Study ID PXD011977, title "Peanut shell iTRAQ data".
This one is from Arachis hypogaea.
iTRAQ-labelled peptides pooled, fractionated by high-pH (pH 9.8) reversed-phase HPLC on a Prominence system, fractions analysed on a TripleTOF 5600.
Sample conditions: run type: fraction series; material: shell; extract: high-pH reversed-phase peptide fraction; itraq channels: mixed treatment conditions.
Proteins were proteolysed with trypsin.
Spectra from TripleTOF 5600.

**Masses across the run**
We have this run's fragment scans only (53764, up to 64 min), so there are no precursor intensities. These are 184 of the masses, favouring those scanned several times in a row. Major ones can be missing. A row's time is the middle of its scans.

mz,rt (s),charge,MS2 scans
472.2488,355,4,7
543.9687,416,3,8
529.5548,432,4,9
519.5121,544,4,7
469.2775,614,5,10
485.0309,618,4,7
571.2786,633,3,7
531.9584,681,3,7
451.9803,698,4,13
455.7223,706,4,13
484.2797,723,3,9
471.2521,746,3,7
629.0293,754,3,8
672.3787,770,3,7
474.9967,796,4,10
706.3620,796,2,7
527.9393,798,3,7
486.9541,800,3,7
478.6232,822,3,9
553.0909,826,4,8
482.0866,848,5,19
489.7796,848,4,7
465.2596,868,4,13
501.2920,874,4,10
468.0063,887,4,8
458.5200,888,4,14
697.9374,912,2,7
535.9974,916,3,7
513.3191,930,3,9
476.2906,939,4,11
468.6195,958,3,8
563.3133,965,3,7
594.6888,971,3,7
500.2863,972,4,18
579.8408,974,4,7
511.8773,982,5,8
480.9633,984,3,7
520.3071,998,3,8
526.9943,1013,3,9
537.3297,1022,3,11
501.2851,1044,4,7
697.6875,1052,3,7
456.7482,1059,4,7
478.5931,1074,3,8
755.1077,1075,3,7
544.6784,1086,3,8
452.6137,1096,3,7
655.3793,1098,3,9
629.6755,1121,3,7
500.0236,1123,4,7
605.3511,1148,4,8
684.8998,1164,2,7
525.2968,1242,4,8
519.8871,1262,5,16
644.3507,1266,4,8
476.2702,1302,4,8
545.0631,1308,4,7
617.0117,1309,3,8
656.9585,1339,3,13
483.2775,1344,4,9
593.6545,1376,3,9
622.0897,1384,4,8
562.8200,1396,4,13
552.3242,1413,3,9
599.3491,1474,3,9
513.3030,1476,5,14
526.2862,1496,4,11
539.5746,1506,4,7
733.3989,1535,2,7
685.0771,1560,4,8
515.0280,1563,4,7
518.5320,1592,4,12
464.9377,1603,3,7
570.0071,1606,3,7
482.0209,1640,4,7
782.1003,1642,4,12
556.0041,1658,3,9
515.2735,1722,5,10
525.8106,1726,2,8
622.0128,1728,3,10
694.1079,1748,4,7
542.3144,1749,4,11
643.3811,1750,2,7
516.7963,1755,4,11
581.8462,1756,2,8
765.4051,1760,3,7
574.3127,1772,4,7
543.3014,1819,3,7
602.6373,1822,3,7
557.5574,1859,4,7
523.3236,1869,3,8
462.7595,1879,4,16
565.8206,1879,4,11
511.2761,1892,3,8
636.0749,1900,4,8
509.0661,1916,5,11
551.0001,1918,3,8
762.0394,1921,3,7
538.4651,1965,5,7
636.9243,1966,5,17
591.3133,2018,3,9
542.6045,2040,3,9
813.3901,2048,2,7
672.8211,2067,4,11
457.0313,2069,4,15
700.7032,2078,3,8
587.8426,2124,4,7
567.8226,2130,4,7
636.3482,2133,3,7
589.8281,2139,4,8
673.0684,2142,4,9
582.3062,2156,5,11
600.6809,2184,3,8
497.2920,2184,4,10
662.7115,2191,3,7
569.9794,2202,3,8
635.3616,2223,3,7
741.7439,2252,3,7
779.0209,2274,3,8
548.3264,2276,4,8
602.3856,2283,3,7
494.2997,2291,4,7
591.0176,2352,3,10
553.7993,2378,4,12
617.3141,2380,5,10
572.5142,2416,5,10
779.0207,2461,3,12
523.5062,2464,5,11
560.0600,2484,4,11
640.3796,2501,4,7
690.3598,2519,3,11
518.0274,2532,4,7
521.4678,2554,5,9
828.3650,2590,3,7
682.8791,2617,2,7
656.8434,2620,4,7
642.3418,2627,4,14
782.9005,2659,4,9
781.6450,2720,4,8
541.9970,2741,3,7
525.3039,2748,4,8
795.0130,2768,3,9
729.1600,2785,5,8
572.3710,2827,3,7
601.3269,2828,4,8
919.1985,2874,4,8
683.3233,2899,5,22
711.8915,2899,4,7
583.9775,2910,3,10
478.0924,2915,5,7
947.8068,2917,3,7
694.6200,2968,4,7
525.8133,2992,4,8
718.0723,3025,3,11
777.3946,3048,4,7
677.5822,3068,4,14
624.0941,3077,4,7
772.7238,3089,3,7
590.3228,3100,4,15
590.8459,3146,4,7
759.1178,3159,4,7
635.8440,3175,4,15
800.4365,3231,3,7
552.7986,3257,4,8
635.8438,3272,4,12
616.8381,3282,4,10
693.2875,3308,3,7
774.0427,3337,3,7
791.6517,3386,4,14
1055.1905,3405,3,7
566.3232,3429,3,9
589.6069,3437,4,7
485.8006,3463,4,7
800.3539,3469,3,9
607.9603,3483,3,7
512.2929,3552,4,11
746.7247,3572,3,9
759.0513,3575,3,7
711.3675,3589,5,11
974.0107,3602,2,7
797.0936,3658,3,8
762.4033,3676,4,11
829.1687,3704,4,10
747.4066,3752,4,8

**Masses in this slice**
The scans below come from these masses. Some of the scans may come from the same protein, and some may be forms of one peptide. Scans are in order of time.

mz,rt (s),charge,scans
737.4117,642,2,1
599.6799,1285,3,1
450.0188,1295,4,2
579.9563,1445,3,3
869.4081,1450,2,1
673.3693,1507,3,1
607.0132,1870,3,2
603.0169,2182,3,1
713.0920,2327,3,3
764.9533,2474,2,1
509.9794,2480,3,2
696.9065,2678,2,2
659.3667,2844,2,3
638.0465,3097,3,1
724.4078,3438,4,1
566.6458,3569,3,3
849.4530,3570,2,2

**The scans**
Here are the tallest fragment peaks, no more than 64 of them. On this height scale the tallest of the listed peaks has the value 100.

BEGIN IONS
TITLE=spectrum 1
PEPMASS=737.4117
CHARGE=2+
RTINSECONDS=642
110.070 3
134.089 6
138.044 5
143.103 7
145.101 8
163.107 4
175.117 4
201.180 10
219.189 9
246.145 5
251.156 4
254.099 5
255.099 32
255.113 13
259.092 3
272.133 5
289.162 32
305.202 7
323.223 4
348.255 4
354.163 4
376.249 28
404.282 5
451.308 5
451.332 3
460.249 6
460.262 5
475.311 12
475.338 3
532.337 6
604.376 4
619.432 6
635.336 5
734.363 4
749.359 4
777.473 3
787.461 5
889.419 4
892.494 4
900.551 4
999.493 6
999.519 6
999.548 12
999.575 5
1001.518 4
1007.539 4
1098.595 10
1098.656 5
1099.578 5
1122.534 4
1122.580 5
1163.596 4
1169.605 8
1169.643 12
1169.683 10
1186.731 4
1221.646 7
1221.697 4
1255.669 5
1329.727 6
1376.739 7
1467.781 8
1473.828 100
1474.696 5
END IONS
Matched peaks: 175.12 = y1 | 289.16 = y2 | 999.52 = y10 | 1098.60 = y11 | 376.25 = b1 | 475.31 = b2 | 532.34 = b3 | 787.46 = b6 | 900.55 = b7 | 272.13 = y2-NH3 | 348.26 = a1 | 1473.83 = precursor
Match: [+304.2054]-AVGPTGLAVDNR (high)

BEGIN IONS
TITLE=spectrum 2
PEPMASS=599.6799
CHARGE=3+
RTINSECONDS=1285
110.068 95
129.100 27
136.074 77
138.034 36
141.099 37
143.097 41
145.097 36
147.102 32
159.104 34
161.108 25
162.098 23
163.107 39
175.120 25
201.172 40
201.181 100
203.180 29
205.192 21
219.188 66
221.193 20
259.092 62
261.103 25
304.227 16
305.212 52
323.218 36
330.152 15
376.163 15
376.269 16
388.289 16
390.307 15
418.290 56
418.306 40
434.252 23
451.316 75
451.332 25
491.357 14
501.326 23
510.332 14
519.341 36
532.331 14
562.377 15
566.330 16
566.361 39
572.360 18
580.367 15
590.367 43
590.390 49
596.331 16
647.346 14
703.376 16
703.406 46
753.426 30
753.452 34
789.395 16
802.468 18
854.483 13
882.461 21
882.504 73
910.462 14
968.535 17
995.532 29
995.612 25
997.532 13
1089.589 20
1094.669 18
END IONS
Matched peaks: 451.32 = y1 | 703.41 = y3 | 802.47 = y4 | 418.29 = b1 | 519.34 = b2 | 590.39 = b3 | 753.45 = b4 | 882.50 = b5 | 501.33 = b2-H2O | 572.36 = b3-H2O | 390.31 = a1 | 491.36 = a2 | 562.38 = a3 | 110.07 = imm(H) | 136.07 = imm(Y) | 305.21 = intact tag
Match: [+304.2054]-LTAYELVHDK[+304.2054] (high)

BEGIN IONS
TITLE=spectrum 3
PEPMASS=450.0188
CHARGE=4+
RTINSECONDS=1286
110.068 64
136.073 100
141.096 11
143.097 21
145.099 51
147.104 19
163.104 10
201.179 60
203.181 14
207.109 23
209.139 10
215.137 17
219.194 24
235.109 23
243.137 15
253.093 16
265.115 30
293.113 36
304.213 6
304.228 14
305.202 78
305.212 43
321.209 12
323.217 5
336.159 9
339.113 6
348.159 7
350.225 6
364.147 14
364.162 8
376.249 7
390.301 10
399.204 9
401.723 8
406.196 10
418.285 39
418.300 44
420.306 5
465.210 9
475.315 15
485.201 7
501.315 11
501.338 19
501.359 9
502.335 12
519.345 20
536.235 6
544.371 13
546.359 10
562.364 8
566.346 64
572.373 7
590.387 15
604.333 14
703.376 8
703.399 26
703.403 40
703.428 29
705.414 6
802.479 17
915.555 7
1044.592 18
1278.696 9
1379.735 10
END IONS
The same neutral mass as scan 2, in a different charge state and at about the same time. Recurring here: that scan's b1, b2, b3, y3 and y4.
Matched peaks: 566.35 = y2 | 703.40 = y3 | 802.48 = y4 | 915.56 = y5 | 1044.59 = y6 | 604.33 = y7^2+ | 1278.70 = y8 | 1379.74 = y9 | 418.30 = b1 | 519.35 = b2 | 590.39 = b3 | 501.34 = b2-H2O | 572.37 = b3-H2O | 390.30 = a1 | 364.15 = int. AYE | 406.20 = int. YEL | 136.07 = imm(Y) | 305.21 = intact tag
Match: [+304.2054]-LTAYELVHDK[+304.2054] (high)

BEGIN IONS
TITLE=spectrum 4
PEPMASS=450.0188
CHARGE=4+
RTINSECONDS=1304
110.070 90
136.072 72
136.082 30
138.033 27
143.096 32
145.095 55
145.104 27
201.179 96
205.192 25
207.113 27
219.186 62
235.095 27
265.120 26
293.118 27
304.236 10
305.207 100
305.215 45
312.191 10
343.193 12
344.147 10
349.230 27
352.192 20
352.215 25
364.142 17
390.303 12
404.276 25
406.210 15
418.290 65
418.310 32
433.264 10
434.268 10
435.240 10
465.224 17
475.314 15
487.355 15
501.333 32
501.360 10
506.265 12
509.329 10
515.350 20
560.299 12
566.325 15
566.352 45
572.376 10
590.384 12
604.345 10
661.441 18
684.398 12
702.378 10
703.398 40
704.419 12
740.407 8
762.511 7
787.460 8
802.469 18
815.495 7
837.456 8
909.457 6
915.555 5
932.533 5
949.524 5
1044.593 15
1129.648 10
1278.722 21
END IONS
Same precursor as scan 3 and at about the same time. Shared peaks include scan 3's b3, y2, y3, y4, y5, y6, y7^2+ and y8.
Matched peaks: 566.35 = y2 | 703.40 = y3 | 802.47 = y4 | 915.56 = y5 | 1044.59 = y6 | 604.35 = y7^2+ | 1278.72 = y8 | 418.29 = b1 | 590.38 = b3 | 501.33 = b2-H2O | 572.38 = b3-H2O | 390.30 = a1 | 110.07 = imm(H) | 305.22 = intact tag
Match: [+304.2054]-LTAYELVHDK[+304.2054] (high)

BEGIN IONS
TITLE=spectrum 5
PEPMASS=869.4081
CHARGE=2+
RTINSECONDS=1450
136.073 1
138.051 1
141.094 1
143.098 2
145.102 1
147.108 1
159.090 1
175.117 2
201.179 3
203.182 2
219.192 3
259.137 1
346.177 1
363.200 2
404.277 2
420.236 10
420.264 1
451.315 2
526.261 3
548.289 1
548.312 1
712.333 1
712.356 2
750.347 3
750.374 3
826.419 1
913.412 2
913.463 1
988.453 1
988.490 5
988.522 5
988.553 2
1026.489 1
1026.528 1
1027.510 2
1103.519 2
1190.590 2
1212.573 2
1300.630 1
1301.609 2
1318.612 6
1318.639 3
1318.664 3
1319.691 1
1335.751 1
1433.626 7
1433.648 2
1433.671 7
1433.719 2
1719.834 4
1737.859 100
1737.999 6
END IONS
Matched peaks: 175.12 = y1 | 363.20 = y3 | 526.26 = y4 | 712.33 = y5 | 988.49 = y7 | 1103.52 = y8 | 1318.61 = y10 | 420.24 = b1 | 548.29 = b2 | 750.35 = b4 | 913.41 = b5 | 1026.49 = b6 | 1212.57 = b7 | 259.14 = y2-NH3 | 346.18 = y3-NH3 | 136.07 = imm(Y) | 159.09 = imm(W)
Match: [+304.2054]-DQSDYLWYSTR (high)

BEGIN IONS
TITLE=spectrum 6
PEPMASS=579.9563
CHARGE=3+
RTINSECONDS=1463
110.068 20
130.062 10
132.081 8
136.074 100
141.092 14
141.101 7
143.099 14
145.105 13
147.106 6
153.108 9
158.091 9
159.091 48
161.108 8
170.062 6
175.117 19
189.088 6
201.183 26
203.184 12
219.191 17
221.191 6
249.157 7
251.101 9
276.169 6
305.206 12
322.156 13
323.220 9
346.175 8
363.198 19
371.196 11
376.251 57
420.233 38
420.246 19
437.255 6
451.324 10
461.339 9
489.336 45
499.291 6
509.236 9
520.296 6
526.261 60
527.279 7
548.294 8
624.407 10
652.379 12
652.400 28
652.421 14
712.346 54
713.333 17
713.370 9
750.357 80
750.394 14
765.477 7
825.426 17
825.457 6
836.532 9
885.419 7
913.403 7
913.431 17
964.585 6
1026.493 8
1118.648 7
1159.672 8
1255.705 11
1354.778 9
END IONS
The same neutral mass as scan 5, at another charge and at about the same time. Recurring here: scan 5's b2, b4, b5, b6, y1, y3, y4 and y5.
Matched peaks: 175.12 = y1 | 276.17 = y2 | 363.20 = y3 | 526.26 = y4 | 712.35 = y5 | 825.43 = y6 | 420.25 = b1 | 548.29 = b2 | 750.36 = b4 | 913.43 = b5 | 1026.49 = b6 | 158.09 = y1-NH3 | 346.18 = y3-NH3 | 509.24 = y4-NH3 | 520.30 = a2 | 189.09 = int. ST | 251.10 = int. YS | 136.07 = imm(Y) | 159.09 = imm(W)
Match: [+304.2054]-DQSDYLWYSTR (high)

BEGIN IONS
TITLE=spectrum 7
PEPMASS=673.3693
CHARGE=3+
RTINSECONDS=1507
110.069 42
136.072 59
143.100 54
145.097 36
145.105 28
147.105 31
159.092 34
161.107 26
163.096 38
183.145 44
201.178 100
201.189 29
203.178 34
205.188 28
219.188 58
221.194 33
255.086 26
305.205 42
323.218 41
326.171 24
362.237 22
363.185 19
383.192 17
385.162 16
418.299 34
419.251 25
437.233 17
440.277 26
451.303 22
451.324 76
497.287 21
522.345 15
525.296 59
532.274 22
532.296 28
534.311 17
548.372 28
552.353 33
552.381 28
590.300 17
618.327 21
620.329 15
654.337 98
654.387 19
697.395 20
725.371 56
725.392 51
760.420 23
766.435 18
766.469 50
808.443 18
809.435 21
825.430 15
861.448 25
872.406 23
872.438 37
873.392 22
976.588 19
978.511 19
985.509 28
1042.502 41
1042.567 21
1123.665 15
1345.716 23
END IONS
Matched peaks: 451.32 = y1 | 766.47 = y4 | 440.28 = y5^2+ | 976.59 = y6 | 362.24 = b1 | 525.30 = b2 | 654.34 = b3 | 725.37 = b4 | 872.41 = b5 | 985.51 = b6 | 1042.50 = b7 | 326.17 = int. PID | 383.19 = int. GPID
Match: [+304.2054]-GYEAM[+15.9949]LGPIDVTK[+304.2054] (high)

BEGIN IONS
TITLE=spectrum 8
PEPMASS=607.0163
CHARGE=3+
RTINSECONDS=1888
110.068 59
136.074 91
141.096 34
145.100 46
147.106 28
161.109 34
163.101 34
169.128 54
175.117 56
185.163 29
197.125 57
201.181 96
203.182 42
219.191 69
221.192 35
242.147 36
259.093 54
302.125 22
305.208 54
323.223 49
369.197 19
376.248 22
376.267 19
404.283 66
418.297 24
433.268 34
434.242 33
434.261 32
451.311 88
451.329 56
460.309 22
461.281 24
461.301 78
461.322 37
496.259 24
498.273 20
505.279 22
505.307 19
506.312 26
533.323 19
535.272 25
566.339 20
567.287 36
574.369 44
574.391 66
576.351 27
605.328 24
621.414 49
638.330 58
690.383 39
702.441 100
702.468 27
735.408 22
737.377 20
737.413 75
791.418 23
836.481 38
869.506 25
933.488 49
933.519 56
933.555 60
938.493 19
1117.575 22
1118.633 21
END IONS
Matched peaks: 175.12 = y1 | 496.26 = y4 | 567.29 = y5 | 638.33 = y6 | 369.20 = y7^2+ | 933.52 = y9 | 404.28 = b1 | 461.30 = b2 | 574.39 = b3 | 702.44 = b4 | 869.51 = b6-NH3
Match: [+304.2054]-VGIQPSPVVAAFSSR (high)

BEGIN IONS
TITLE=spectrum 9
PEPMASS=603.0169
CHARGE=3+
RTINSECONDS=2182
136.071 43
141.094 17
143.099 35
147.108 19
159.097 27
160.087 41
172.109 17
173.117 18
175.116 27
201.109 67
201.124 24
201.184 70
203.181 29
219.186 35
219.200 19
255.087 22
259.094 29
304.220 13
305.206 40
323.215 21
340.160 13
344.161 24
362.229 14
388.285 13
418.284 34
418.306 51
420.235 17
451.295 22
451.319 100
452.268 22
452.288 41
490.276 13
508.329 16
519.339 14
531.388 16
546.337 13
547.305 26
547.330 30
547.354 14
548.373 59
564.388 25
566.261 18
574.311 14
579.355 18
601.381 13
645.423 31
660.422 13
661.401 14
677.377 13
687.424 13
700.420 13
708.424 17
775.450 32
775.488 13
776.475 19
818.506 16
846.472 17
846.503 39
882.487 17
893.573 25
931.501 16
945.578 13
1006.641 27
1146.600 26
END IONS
Matched peaks: 451.32 = y1 | 548.37 = y2 | 645.42 = y3 | 323.22 = y3^2+ | 574.31 = y7^2+ | 547.33 = b2 | 660.42 = b3 | 519.34 = a2
Match: [+304.2054]-ELLC[+57.0215]ARDPPK[+304.2054] (low)

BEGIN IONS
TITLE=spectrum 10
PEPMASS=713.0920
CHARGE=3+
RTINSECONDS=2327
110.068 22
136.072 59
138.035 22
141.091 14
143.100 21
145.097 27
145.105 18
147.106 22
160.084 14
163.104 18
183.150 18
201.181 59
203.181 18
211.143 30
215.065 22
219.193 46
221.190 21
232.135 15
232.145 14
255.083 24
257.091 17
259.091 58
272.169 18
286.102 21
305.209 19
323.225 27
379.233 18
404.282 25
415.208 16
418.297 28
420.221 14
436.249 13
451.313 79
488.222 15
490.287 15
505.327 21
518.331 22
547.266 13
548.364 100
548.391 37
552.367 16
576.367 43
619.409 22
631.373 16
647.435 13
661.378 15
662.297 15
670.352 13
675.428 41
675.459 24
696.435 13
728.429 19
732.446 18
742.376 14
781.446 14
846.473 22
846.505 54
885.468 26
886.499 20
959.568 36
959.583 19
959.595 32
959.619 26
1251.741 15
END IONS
Matched peaks: 451.31 = y1 | 548.36 = y2 | 619.41 = y3 | 404.28 = b1 | 518.33 = b2 | 732.45 = b4 | 846.51 = b5 | 959.58 = b6 | 1251.74 = b9-NH3
Match: [+304.2054]-VNLTNIPLVSYAPK[+304.2054] (high)

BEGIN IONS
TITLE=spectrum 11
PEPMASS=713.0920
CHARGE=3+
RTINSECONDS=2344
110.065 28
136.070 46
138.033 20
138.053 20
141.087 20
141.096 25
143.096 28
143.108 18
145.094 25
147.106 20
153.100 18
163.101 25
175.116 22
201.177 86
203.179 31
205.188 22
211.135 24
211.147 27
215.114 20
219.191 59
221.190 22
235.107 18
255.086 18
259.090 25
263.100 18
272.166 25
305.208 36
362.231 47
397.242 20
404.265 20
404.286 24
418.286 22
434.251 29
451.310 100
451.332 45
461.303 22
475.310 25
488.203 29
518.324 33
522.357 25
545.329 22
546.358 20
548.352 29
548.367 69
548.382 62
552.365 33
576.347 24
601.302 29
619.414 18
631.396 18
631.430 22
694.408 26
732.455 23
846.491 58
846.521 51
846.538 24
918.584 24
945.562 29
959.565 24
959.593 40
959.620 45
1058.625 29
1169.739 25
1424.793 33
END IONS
The same precursor as scan 10 and at about the same time. The peaks in common include scan 10's b1, b2, b4, b5, b6, y1, y2 and y3.
Matched peaks: 451.31 = y1 | 548.37 = y2 | 619.41 = y3 | 404.29 = b1 | 518.32 = b2 | 631.40 = b3 | 732.46 = b4 | 846.49 = b5 | 959.59 = b6 | 1169.74 = b8 | 694.41 = y10-H2O^2+ | 397.24 = int. PLVS
Match: [+304.2054]-VNLTNIPLVSYAPK[+304.2054] (high)

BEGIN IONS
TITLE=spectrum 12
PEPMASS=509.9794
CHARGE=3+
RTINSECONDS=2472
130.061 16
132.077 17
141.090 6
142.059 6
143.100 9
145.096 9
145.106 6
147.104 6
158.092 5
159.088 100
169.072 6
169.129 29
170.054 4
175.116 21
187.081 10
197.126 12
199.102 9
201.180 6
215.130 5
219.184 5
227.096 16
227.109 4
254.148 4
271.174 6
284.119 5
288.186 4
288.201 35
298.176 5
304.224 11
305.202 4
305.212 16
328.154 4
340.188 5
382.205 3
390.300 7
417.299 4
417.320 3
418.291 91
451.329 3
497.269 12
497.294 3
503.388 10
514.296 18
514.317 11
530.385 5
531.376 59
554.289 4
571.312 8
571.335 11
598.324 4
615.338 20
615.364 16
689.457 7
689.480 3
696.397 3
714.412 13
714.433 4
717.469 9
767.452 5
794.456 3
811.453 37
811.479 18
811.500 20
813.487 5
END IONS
Matched peaks: 175.12 = y1 | 288.20 = y2 | 514.30 = y4 | 615.34 = y5 | 714.41 = y6 | 811.48 = y7 | 418.29 = b1 | 531.38 = b2 | 717.47 = b3 | 158.09 = y1-NH3 | 271.17 = y2-NH3 | 497.27 = y4-NH3 | 598.32 = y5-NH3 | 696.40 = y6-H2O | 794.46 = y7-NH3 | 390.30 = a1 | 503.39 = a2 | 689.46 = a3 | 197.13 = int. PV | 298.18 = int. PVT | 159.09 = imm(W) | 305.21 = intact tag
Match: [+304.2054]-ILWPVTPEIR (high)

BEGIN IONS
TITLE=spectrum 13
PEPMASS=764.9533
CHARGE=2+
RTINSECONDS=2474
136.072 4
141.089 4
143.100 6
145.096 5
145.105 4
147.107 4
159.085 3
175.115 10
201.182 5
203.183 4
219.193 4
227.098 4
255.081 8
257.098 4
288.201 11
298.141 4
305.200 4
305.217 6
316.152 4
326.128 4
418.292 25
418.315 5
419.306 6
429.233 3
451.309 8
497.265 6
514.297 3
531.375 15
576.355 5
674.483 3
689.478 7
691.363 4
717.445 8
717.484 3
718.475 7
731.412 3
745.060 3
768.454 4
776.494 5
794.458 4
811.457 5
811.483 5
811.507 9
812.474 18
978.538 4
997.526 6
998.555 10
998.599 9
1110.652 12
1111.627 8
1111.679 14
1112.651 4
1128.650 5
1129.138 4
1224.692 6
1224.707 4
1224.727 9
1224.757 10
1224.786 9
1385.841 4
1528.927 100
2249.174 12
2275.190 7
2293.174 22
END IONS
Matched peaks: 175.12 = y1 | 288.20 = y2 | 514.30 = y4 | 811.46 = y7 | 997.53 = y8 | 1110.65 = y9 | 418.29 = b1 | 531.38 = b2 | 717.45 = b3 | 1111.68 = b7 | 497.27 = y4-NH3 | 689.48 = a3
Match: [+304.2054]-ILWPVTPEIR isolated at M+1 (high)

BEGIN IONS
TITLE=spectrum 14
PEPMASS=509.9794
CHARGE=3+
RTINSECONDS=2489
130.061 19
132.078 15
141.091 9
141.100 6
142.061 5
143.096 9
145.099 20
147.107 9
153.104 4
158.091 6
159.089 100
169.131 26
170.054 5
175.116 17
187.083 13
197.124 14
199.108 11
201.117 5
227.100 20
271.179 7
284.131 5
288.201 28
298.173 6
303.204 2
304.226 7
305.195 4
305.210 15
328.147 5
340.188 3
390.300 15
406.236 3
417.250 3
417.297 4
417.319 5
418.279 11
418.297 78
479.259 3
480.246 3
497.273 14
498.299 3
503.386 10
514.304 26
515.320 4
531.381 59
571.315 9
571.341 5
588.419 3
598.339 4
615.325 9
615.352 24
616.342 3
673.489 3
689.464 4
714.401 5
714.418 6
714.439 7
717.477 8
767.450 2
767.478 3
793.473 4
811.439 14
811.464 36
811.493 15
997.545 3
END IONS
Same precursor as scan 12 and at about the same time. Recurring here: that scan's b1, b2, y1, y2, y4, y5, y6 and y7.
Matched peaks: 175.12 = y1 | 288.20 = y2 | 417.25 = y3 | 514.30 = y4 | 615.35 = y5 | 714.42 = y6 | 811.46 = y7 | 406.24 = y7^2+ | 997.55 = y8 | 418.30 = b1 | 531.38 = b2 | 158.09 = y1-NH3 | 271.18 = y2-NH3 | 497.27 = y4-NH3 | 390.30 = a1 | 503.39 = a2 | 689.46 = a3 | 199.11 = int. TP | 227.10 = int. PE | 328.15 = int. TPE | 340.19 = int. PEI | 159.09 = imm(W) | 305.21 = intact tag
Match: [+304.2054]-ILWPVTPEIR (high)

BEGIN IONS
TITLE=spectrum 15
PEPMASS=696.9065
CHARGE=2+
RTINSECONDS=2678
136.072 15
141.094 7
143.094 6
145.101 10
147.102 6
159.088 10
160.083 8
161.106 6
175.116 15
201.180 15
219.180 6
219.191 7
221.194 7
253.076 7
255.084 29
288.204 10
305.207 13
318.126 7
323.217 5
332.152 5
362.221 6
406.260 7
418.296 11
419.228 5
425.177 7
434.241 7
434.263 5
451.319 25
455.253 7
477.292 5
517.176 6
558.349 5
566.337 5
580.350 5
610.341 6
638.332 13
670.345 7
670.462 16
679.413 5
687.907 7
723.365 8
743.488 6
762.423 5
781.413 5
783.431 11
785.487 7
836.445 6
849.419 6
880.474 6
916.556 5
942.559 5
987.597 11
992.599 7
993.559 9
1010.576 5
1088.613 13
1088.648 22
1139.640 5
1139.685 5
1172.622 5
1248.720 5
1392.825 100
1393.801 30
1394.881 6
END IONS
Matched peaks: 175.12 = y1 | 288.20 = y2 | 670.46 = y6 | 785.49 = y7 | 406.26 = b1 | 477.29 = b2 | 723.37 = b4 | 836.45 = b5 | 580.35 = a3 | 687.91 = precursor-H2O^2+ | 1392.83 = precursor
Match: [+304.2054]-TAMDIVGLLR (fairly high)

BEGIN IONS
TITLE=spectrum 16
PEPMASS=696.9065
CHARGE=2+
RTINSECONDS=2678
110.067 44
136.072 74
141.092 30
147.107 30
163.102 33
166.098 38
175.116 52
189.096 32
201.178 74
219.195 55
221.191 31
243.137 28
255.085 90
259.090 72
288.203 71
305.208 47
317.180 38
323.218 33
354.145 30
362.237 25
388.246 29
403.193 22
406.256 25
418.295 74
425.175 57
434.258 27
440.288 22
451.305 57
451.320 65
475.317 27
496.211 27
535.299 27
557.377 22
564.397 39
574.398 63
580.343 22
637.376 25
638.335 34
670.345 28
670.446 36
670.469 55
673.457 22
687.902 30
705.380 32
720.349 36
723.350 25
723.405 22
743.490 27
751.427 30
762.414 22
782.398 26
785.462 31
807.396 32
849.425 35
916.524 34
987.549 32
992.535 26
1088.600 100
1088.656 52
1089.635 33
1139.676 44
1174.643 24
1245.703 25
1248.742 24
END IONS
The same precursor as scan 15 and at about the same time. Recurring here: scan 15's b1, y1, y2 and y6.
Matched peaks: 175.12 = y1 | 288.20 = y2 | 557.38 = y5 | 670.47 = y6 | 916.52 = y8 | 987.55 = y9 | 406.26 = b1 | 992.54 = b7 | 580.34 = a3 | 687.90 = precursor-H2O^2+
Match: [+304.2054]-TAMDIVGLLR (fairly high)

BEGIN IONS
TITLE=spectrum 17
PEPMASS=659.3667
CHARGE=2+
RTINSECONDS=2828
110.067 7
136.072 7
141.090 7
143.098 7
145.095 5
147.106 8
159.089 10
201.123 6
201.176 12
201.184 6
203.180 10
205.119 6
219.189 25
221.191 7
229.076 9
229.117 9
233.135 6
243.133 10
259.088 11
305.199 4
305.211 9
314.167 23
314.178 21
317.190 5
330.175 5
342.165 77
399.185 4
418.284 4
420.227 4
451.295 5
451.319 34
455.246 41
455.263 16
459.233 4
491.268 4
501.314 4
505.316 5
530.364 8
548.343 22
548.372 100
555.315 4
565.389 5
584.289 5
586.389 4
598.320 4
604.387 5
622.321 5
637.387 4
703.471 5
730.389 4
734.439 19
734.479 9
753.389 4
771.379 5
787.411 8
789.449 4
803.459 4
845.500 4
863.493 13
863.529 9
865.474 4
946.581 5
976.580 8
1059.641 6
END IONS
Matched peaks: 451.32 = y1 | 548.37 = y2 | 734.44 = y3 | 863.49 = y4 | 976.58 = y5 | 342.17 = b3 | 455.25 = b4 | 584.29 = b5 | 530.36 = y2-H2O | 314.17 = a3 | 201.12 = int. DL-CO | 229.12 = int. DL | 243.13 = int. LE | 159.09 = imm(W) | 305.21 = intact tag
Match: [+42.0106]-ADLLEWPK[+304.2054] (high)

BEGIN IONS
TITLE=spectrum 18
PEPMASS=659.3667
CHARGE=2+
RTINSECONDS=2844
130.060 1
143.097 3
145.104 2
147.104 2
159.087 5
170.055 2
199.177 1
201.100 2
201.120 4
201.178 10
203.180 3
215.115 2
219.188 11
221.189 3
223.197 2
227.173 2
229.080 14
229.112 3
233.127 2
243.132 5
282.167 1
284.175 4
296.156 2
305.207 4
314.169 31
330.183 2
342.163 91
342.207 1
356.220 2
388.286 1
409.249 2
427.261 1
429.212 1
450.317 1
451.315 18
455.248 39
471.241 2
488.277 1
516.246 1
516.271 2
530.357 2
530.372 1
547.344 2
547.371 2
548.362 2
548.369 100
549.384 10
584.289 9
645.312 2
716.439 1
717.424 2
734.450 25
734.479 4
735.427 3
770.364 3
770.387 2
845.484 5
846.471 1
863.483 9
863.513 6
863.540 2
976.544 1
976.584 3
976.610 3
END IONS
The same precursor as scan 17 and at about the same time. Recurring here: scan 17's b3, b4, b5, y1, y2, y3, y4 and y5.
Matched peaks: 451.32 = y1 | 548.37 = y2 | 734.45 = y3 | 863.48 = y4 | 976.58 = y5 | 229.08 = b2 | 342.16 = b3 | 455.25 = b4 | 584.29 = b5 | 770.36 = b6 | 530.36 = y2-H2O | 716.44 = y3-H2O | 717.42 = y3-NH3 | 845.48 = y4-H2O | 846.47 = y4-NH3 | 314.17 = a3 | 227.17 = int. LL | 243.13 = int. LE | 429.21 = int. LEW | 471.24 = int. DLLE
Match: [+42.0106]-ADLLEWPK[+304.2054] (high)

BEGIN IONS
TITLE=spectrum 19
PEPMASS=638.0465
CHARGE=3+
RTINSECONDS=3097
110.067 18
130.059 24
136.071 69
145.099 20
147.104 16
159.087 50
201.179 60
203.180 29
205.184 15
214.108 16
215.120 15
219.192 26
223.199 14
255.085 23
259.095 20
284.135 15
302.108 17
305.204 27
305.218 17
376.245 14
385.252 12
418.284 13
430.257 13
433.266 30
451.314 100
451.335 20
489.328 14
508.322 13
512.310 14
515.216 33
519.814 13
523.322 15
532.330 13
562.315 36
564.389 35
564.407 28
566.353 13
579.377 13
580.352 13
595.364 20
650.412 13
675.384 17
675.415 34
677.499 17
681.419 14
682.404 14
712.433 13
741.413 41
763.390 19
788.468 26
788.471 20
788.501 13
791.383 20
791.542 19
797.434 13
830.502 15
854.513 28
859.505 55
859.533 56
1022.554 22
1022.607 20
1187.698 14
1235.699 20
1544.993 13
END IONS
Matched peaks: 451.31 = y1 | 564.41 = y2 | 677.50 = y3 | 791.54 = y4 | 433.27 = b1 | 562.32 = b2 | 788.47 = b4 | 859.51 = b5 | 1235.70 = b8
Match: [+304.2054]-QELLAYVNILK[+304.2054] (high)

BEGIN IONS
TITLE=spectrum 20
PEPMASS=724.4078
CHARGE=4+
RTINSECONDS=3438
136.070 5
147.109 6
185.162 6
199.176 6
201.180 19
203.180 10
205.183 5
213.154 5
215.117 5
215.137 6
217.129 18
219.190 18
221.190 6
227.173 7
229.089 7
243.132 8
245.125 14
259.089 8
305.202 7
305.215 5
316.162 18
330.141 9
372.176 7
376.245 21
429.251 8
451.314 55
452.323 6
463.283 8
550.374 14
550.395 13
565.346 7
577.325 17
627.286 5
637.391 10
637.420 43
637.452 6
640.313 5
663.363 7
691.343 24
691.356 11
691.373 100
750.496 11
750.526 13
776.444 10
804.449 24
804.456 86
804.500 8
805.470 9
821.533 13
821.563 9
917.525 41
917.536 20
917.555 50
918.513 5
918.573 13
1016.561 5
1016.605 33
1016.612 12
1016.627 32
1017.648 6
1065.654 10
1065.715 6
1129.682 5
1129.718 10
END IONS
Matched peaks: 451.31 = y1 | 550.40 = y2 | 637.42 = y3 | 750.50 = y4 | 821.53 = y5 | 1065.65 = y7 | 376.25 = b1 | 463.28 = b2 | 577.33 = b3 | 691.37 = b4 | 804.45 = b5 | 917.54 = b6 | 1016.61 = b7 | 1129.68 = b8 | 804.50 = y5-NH3 | 330.14 = int. TGGN | 372.18 = int. LEE | 429.25 = int. PFAI | 305.22 = intact tag
Match: [+304.2054]-ASNNLLVILEETGGNPFAISVK[+304.2054] (high)

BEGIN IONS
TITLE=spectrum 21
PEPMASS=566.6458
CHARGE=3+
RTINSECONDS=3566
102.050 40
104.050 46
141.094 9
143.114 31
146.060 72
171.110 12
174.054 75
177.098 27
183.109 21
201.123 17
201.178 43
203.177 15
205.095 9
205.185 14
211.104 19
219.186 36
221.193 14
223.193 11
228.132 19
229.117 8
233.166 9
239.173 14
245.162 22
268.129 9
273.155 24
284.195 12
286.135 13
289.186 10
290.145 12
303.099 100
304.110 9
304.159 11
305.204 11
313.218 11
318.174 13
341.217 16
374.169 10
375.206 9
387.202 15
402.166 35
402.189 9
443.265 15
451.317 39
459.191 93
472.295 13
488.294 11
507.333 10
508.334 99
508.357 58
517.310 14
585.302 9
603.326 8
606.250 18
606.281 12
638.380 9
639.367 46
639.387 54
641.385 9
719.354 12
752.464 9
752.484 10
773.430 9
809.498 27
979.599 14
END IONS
Matched peaks: 451.32 = y1 | 508.33 = y2 | 639.39 = y3 | 752.46 = y4 | 809.50 = y5 | 979.60 = y7 | 303.10 = b2 | 402.17 = b3 | 459.19 = b4 | 606.25 = b5 | 719.35 = b6 | 374.17 = a3 | 284.20 = int. LGL | 341.22 = int. LGLG
Match: [+42.0106]-MEVGFLGLGIMGK[+304.2054] (high)

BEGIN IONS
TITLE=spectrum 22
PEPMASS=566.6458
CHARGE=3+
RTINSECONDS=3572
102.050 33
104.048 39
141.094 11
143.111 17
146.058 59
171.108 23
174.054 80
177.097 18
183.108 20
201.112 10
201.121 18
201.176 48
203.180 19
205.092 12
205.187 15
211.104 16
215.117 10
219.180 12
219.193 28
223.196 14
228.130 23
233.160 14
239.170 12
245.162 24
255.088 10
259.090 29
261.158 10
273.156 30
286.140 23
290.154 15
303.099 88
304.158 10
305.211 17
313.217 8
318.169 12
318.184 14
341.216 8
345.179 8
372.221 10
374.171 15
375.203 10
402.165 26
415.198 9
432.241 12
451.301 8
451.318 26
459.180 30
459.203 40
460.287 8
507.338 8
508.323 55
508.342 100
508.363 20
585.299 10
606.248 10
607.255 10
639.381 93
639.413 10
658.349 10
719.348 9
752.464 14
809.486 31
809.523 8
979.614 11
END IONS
The same precursor as scan 21 and at about the same time. Recurring here: that scan's b3, b5, b6, y1, y2, y3, y4 and y5.
Matched peaks: 451.32 = y1 | 508.34 = y2 | 639.38 = y3 | 752.46 = y4 | 809.49 = y5 | 303.10 = b2 | 402.17 = b3 | 606.25 = b5 | 719.35 = b6 | 374.17 = a3 | 286.14 = int. EVG | 341.22 = int. LGLG | 375.20 = int. GFLG | 305.21 = intact tag
Match: [+42.0106]-MEVGFLGLGIMGK[+304.2054] (high)

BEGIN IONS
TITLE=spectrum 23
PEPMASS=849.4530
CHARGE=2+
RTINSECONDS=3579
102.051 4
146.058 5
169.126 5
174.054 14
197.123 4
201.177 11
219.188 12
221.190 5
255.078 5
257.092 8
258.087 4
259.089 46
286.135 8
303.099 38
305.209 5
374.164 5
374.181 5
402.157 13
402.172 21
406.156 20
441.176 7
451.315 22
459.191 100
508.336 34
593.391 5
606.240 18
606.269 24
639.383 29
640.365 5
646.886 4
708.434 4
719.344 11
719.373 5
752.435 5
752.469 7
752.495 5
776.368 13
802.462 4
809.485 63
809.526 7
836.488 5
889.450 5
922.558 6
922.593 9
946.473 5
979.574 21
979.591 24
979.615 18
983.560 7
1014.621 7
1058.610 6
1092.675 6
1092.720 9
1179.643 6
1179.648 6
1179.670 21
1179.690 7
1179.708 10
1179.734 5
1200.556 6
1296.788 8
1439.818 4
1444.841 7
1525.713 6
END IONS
The same neutral mass as scan 21, in a different charge state and at about the same time. The peaks in common include scan 21's b4, b6, y1, y2, y3, y4, y5 and y7.
Matched peaks: 451.32 = y1 | 508.34 = y2 | 639.38 = y3 | 752.47 = y4 | 809.49 = y5 | 922.56 = y6 | 979.59 = y7 | 1092.68 = y8 | 1296.79 = y10 | 303.10 = b2 | 402.17 = b3 | 459.19 = b4 | 606.27 = b5 | 719.34 = b6 | 776.37 = b7 | 889.45 = b8 | 946.47 = b9 | 640.37 = y10-NH3^2+ | 441.18 = b4-H2O | 374.18 = a3
Match: [+42.0106]-MEVGFLGLGIMGK[+304.2054] (high)

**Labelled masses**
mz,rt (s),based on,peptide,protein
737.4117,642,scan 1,[+304.2054]-AVGPTGLAVDNR,Subtilisin-like protease SBT1.7 (A0A445ETI5)
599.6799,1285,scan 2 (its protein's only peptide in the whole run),[+304.2054]-LTAYELVHDK[+304.2054],Methylthioribose-1-phosphate isomerase (A0A444XYM0) (rests on one peptide)
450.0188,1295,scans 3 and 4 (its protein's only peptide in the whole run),[+304.2054]-LTAYELVHDK[+304.2054],Methylthioribose-1-phosphate isomerase (A0A444XYM0) (rests on one peptide)
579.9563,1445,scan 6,[+304.2054]-DQSDYLWYSTR,Beta-galactosidase (A0A445AAT1)
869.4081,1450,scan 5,[+304.2054]-DQSDYLWYSTR,Beta-galactosidase (A0A445AAT1)
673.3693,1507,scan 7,[+304.2054]-GYEAM[+15.9949]LGPIDVTK[+304.2054],Subtilisin-like protease SBT1.7 (A0A445ETI5)
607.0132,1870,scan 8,[+304.2054]-VGIQPSPVVAAFSSR,Subtilisin-like protease SBT1.7 (A0A445ETI5)
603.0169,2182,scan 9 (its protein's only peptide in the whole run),[+304.2054]-ELLC[+57.0215]ARDPPK[+304.2054] (only a guess),"Uncharacterized protein (A0A444XZW9), if the peptide is right (rests on one peptide)"
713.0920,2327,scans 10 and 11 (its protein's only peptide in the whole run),[+304.2054]-VNLTNIPLVSYAPK[+304.2054],K Homology domain-containing protein (A0A445CID4) (rests on one peptide)
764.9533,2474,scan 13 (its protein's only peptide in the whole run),[+304.2054]-ILWPVTPEIR isolated at M+1,"Insulin-degrading enzyme-like 1, peroxisomal (A0A444YHM6) (rests on one peptide)"
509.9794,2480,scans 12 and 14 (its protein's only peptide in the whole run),[+304.2054]-ILWPVTPEIR,"Insulin-degrading enzyme-like 1, peroxisomal (A0A444YHM6) (rests on one peptide)"
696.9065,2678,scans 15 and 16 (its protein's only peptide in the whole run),[+304.2054]-TAMDIVGLLR,Serine aminopeptidase S33 domain-containing protein (A0A444YK88) (rests on one peptide)
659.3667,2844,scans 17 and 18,[+42.0106]-ADLLEWPK[+304.2054],lactoylglutathione lyase (A0A445EL39)
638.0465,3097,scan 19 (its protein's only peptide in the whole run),[+304.2054]-QELLAYVNILK[+304.2054],PH domain-containing protein (A0A445C3S4) (rests on one peptide)
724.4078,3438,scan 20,[+304.2054]-ASNNLLVILEETGGNPFAISVK[+304.2054],Beta-galactosidase (A0A445AAT1)
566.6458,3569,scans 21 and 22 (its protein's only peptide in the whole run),[+42.0106]-MEVGFLGLGIMGK[+304.2054],Glyoxylate/succinic semialdehyde reductase (A0A445EID0) (rests on one peptide)
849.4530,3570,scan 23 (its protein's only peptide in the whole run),[+42.0106]-MEVGFLGLGIMGK[+304.2054],Glyoxylate/succinic semialdehyde reductase (A0A445EID0) (rests on one peptide)

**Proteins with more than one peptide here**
- Scans 1, 7 and 8: 3 peptides of Subtilisin-like protease SBT1.7 (Ahy_A01g003473, A0A445ETI5). These scans cover residues 188-200, 477-491 and 519-530 of its 755 residues.
- Scans 5, 6 and 20: 2 peptides of Beta-galactosidase (Ahy_B03g068786, A0A445AAT1). These scans cover residues 606-616 and 840-861 of its 993 residues.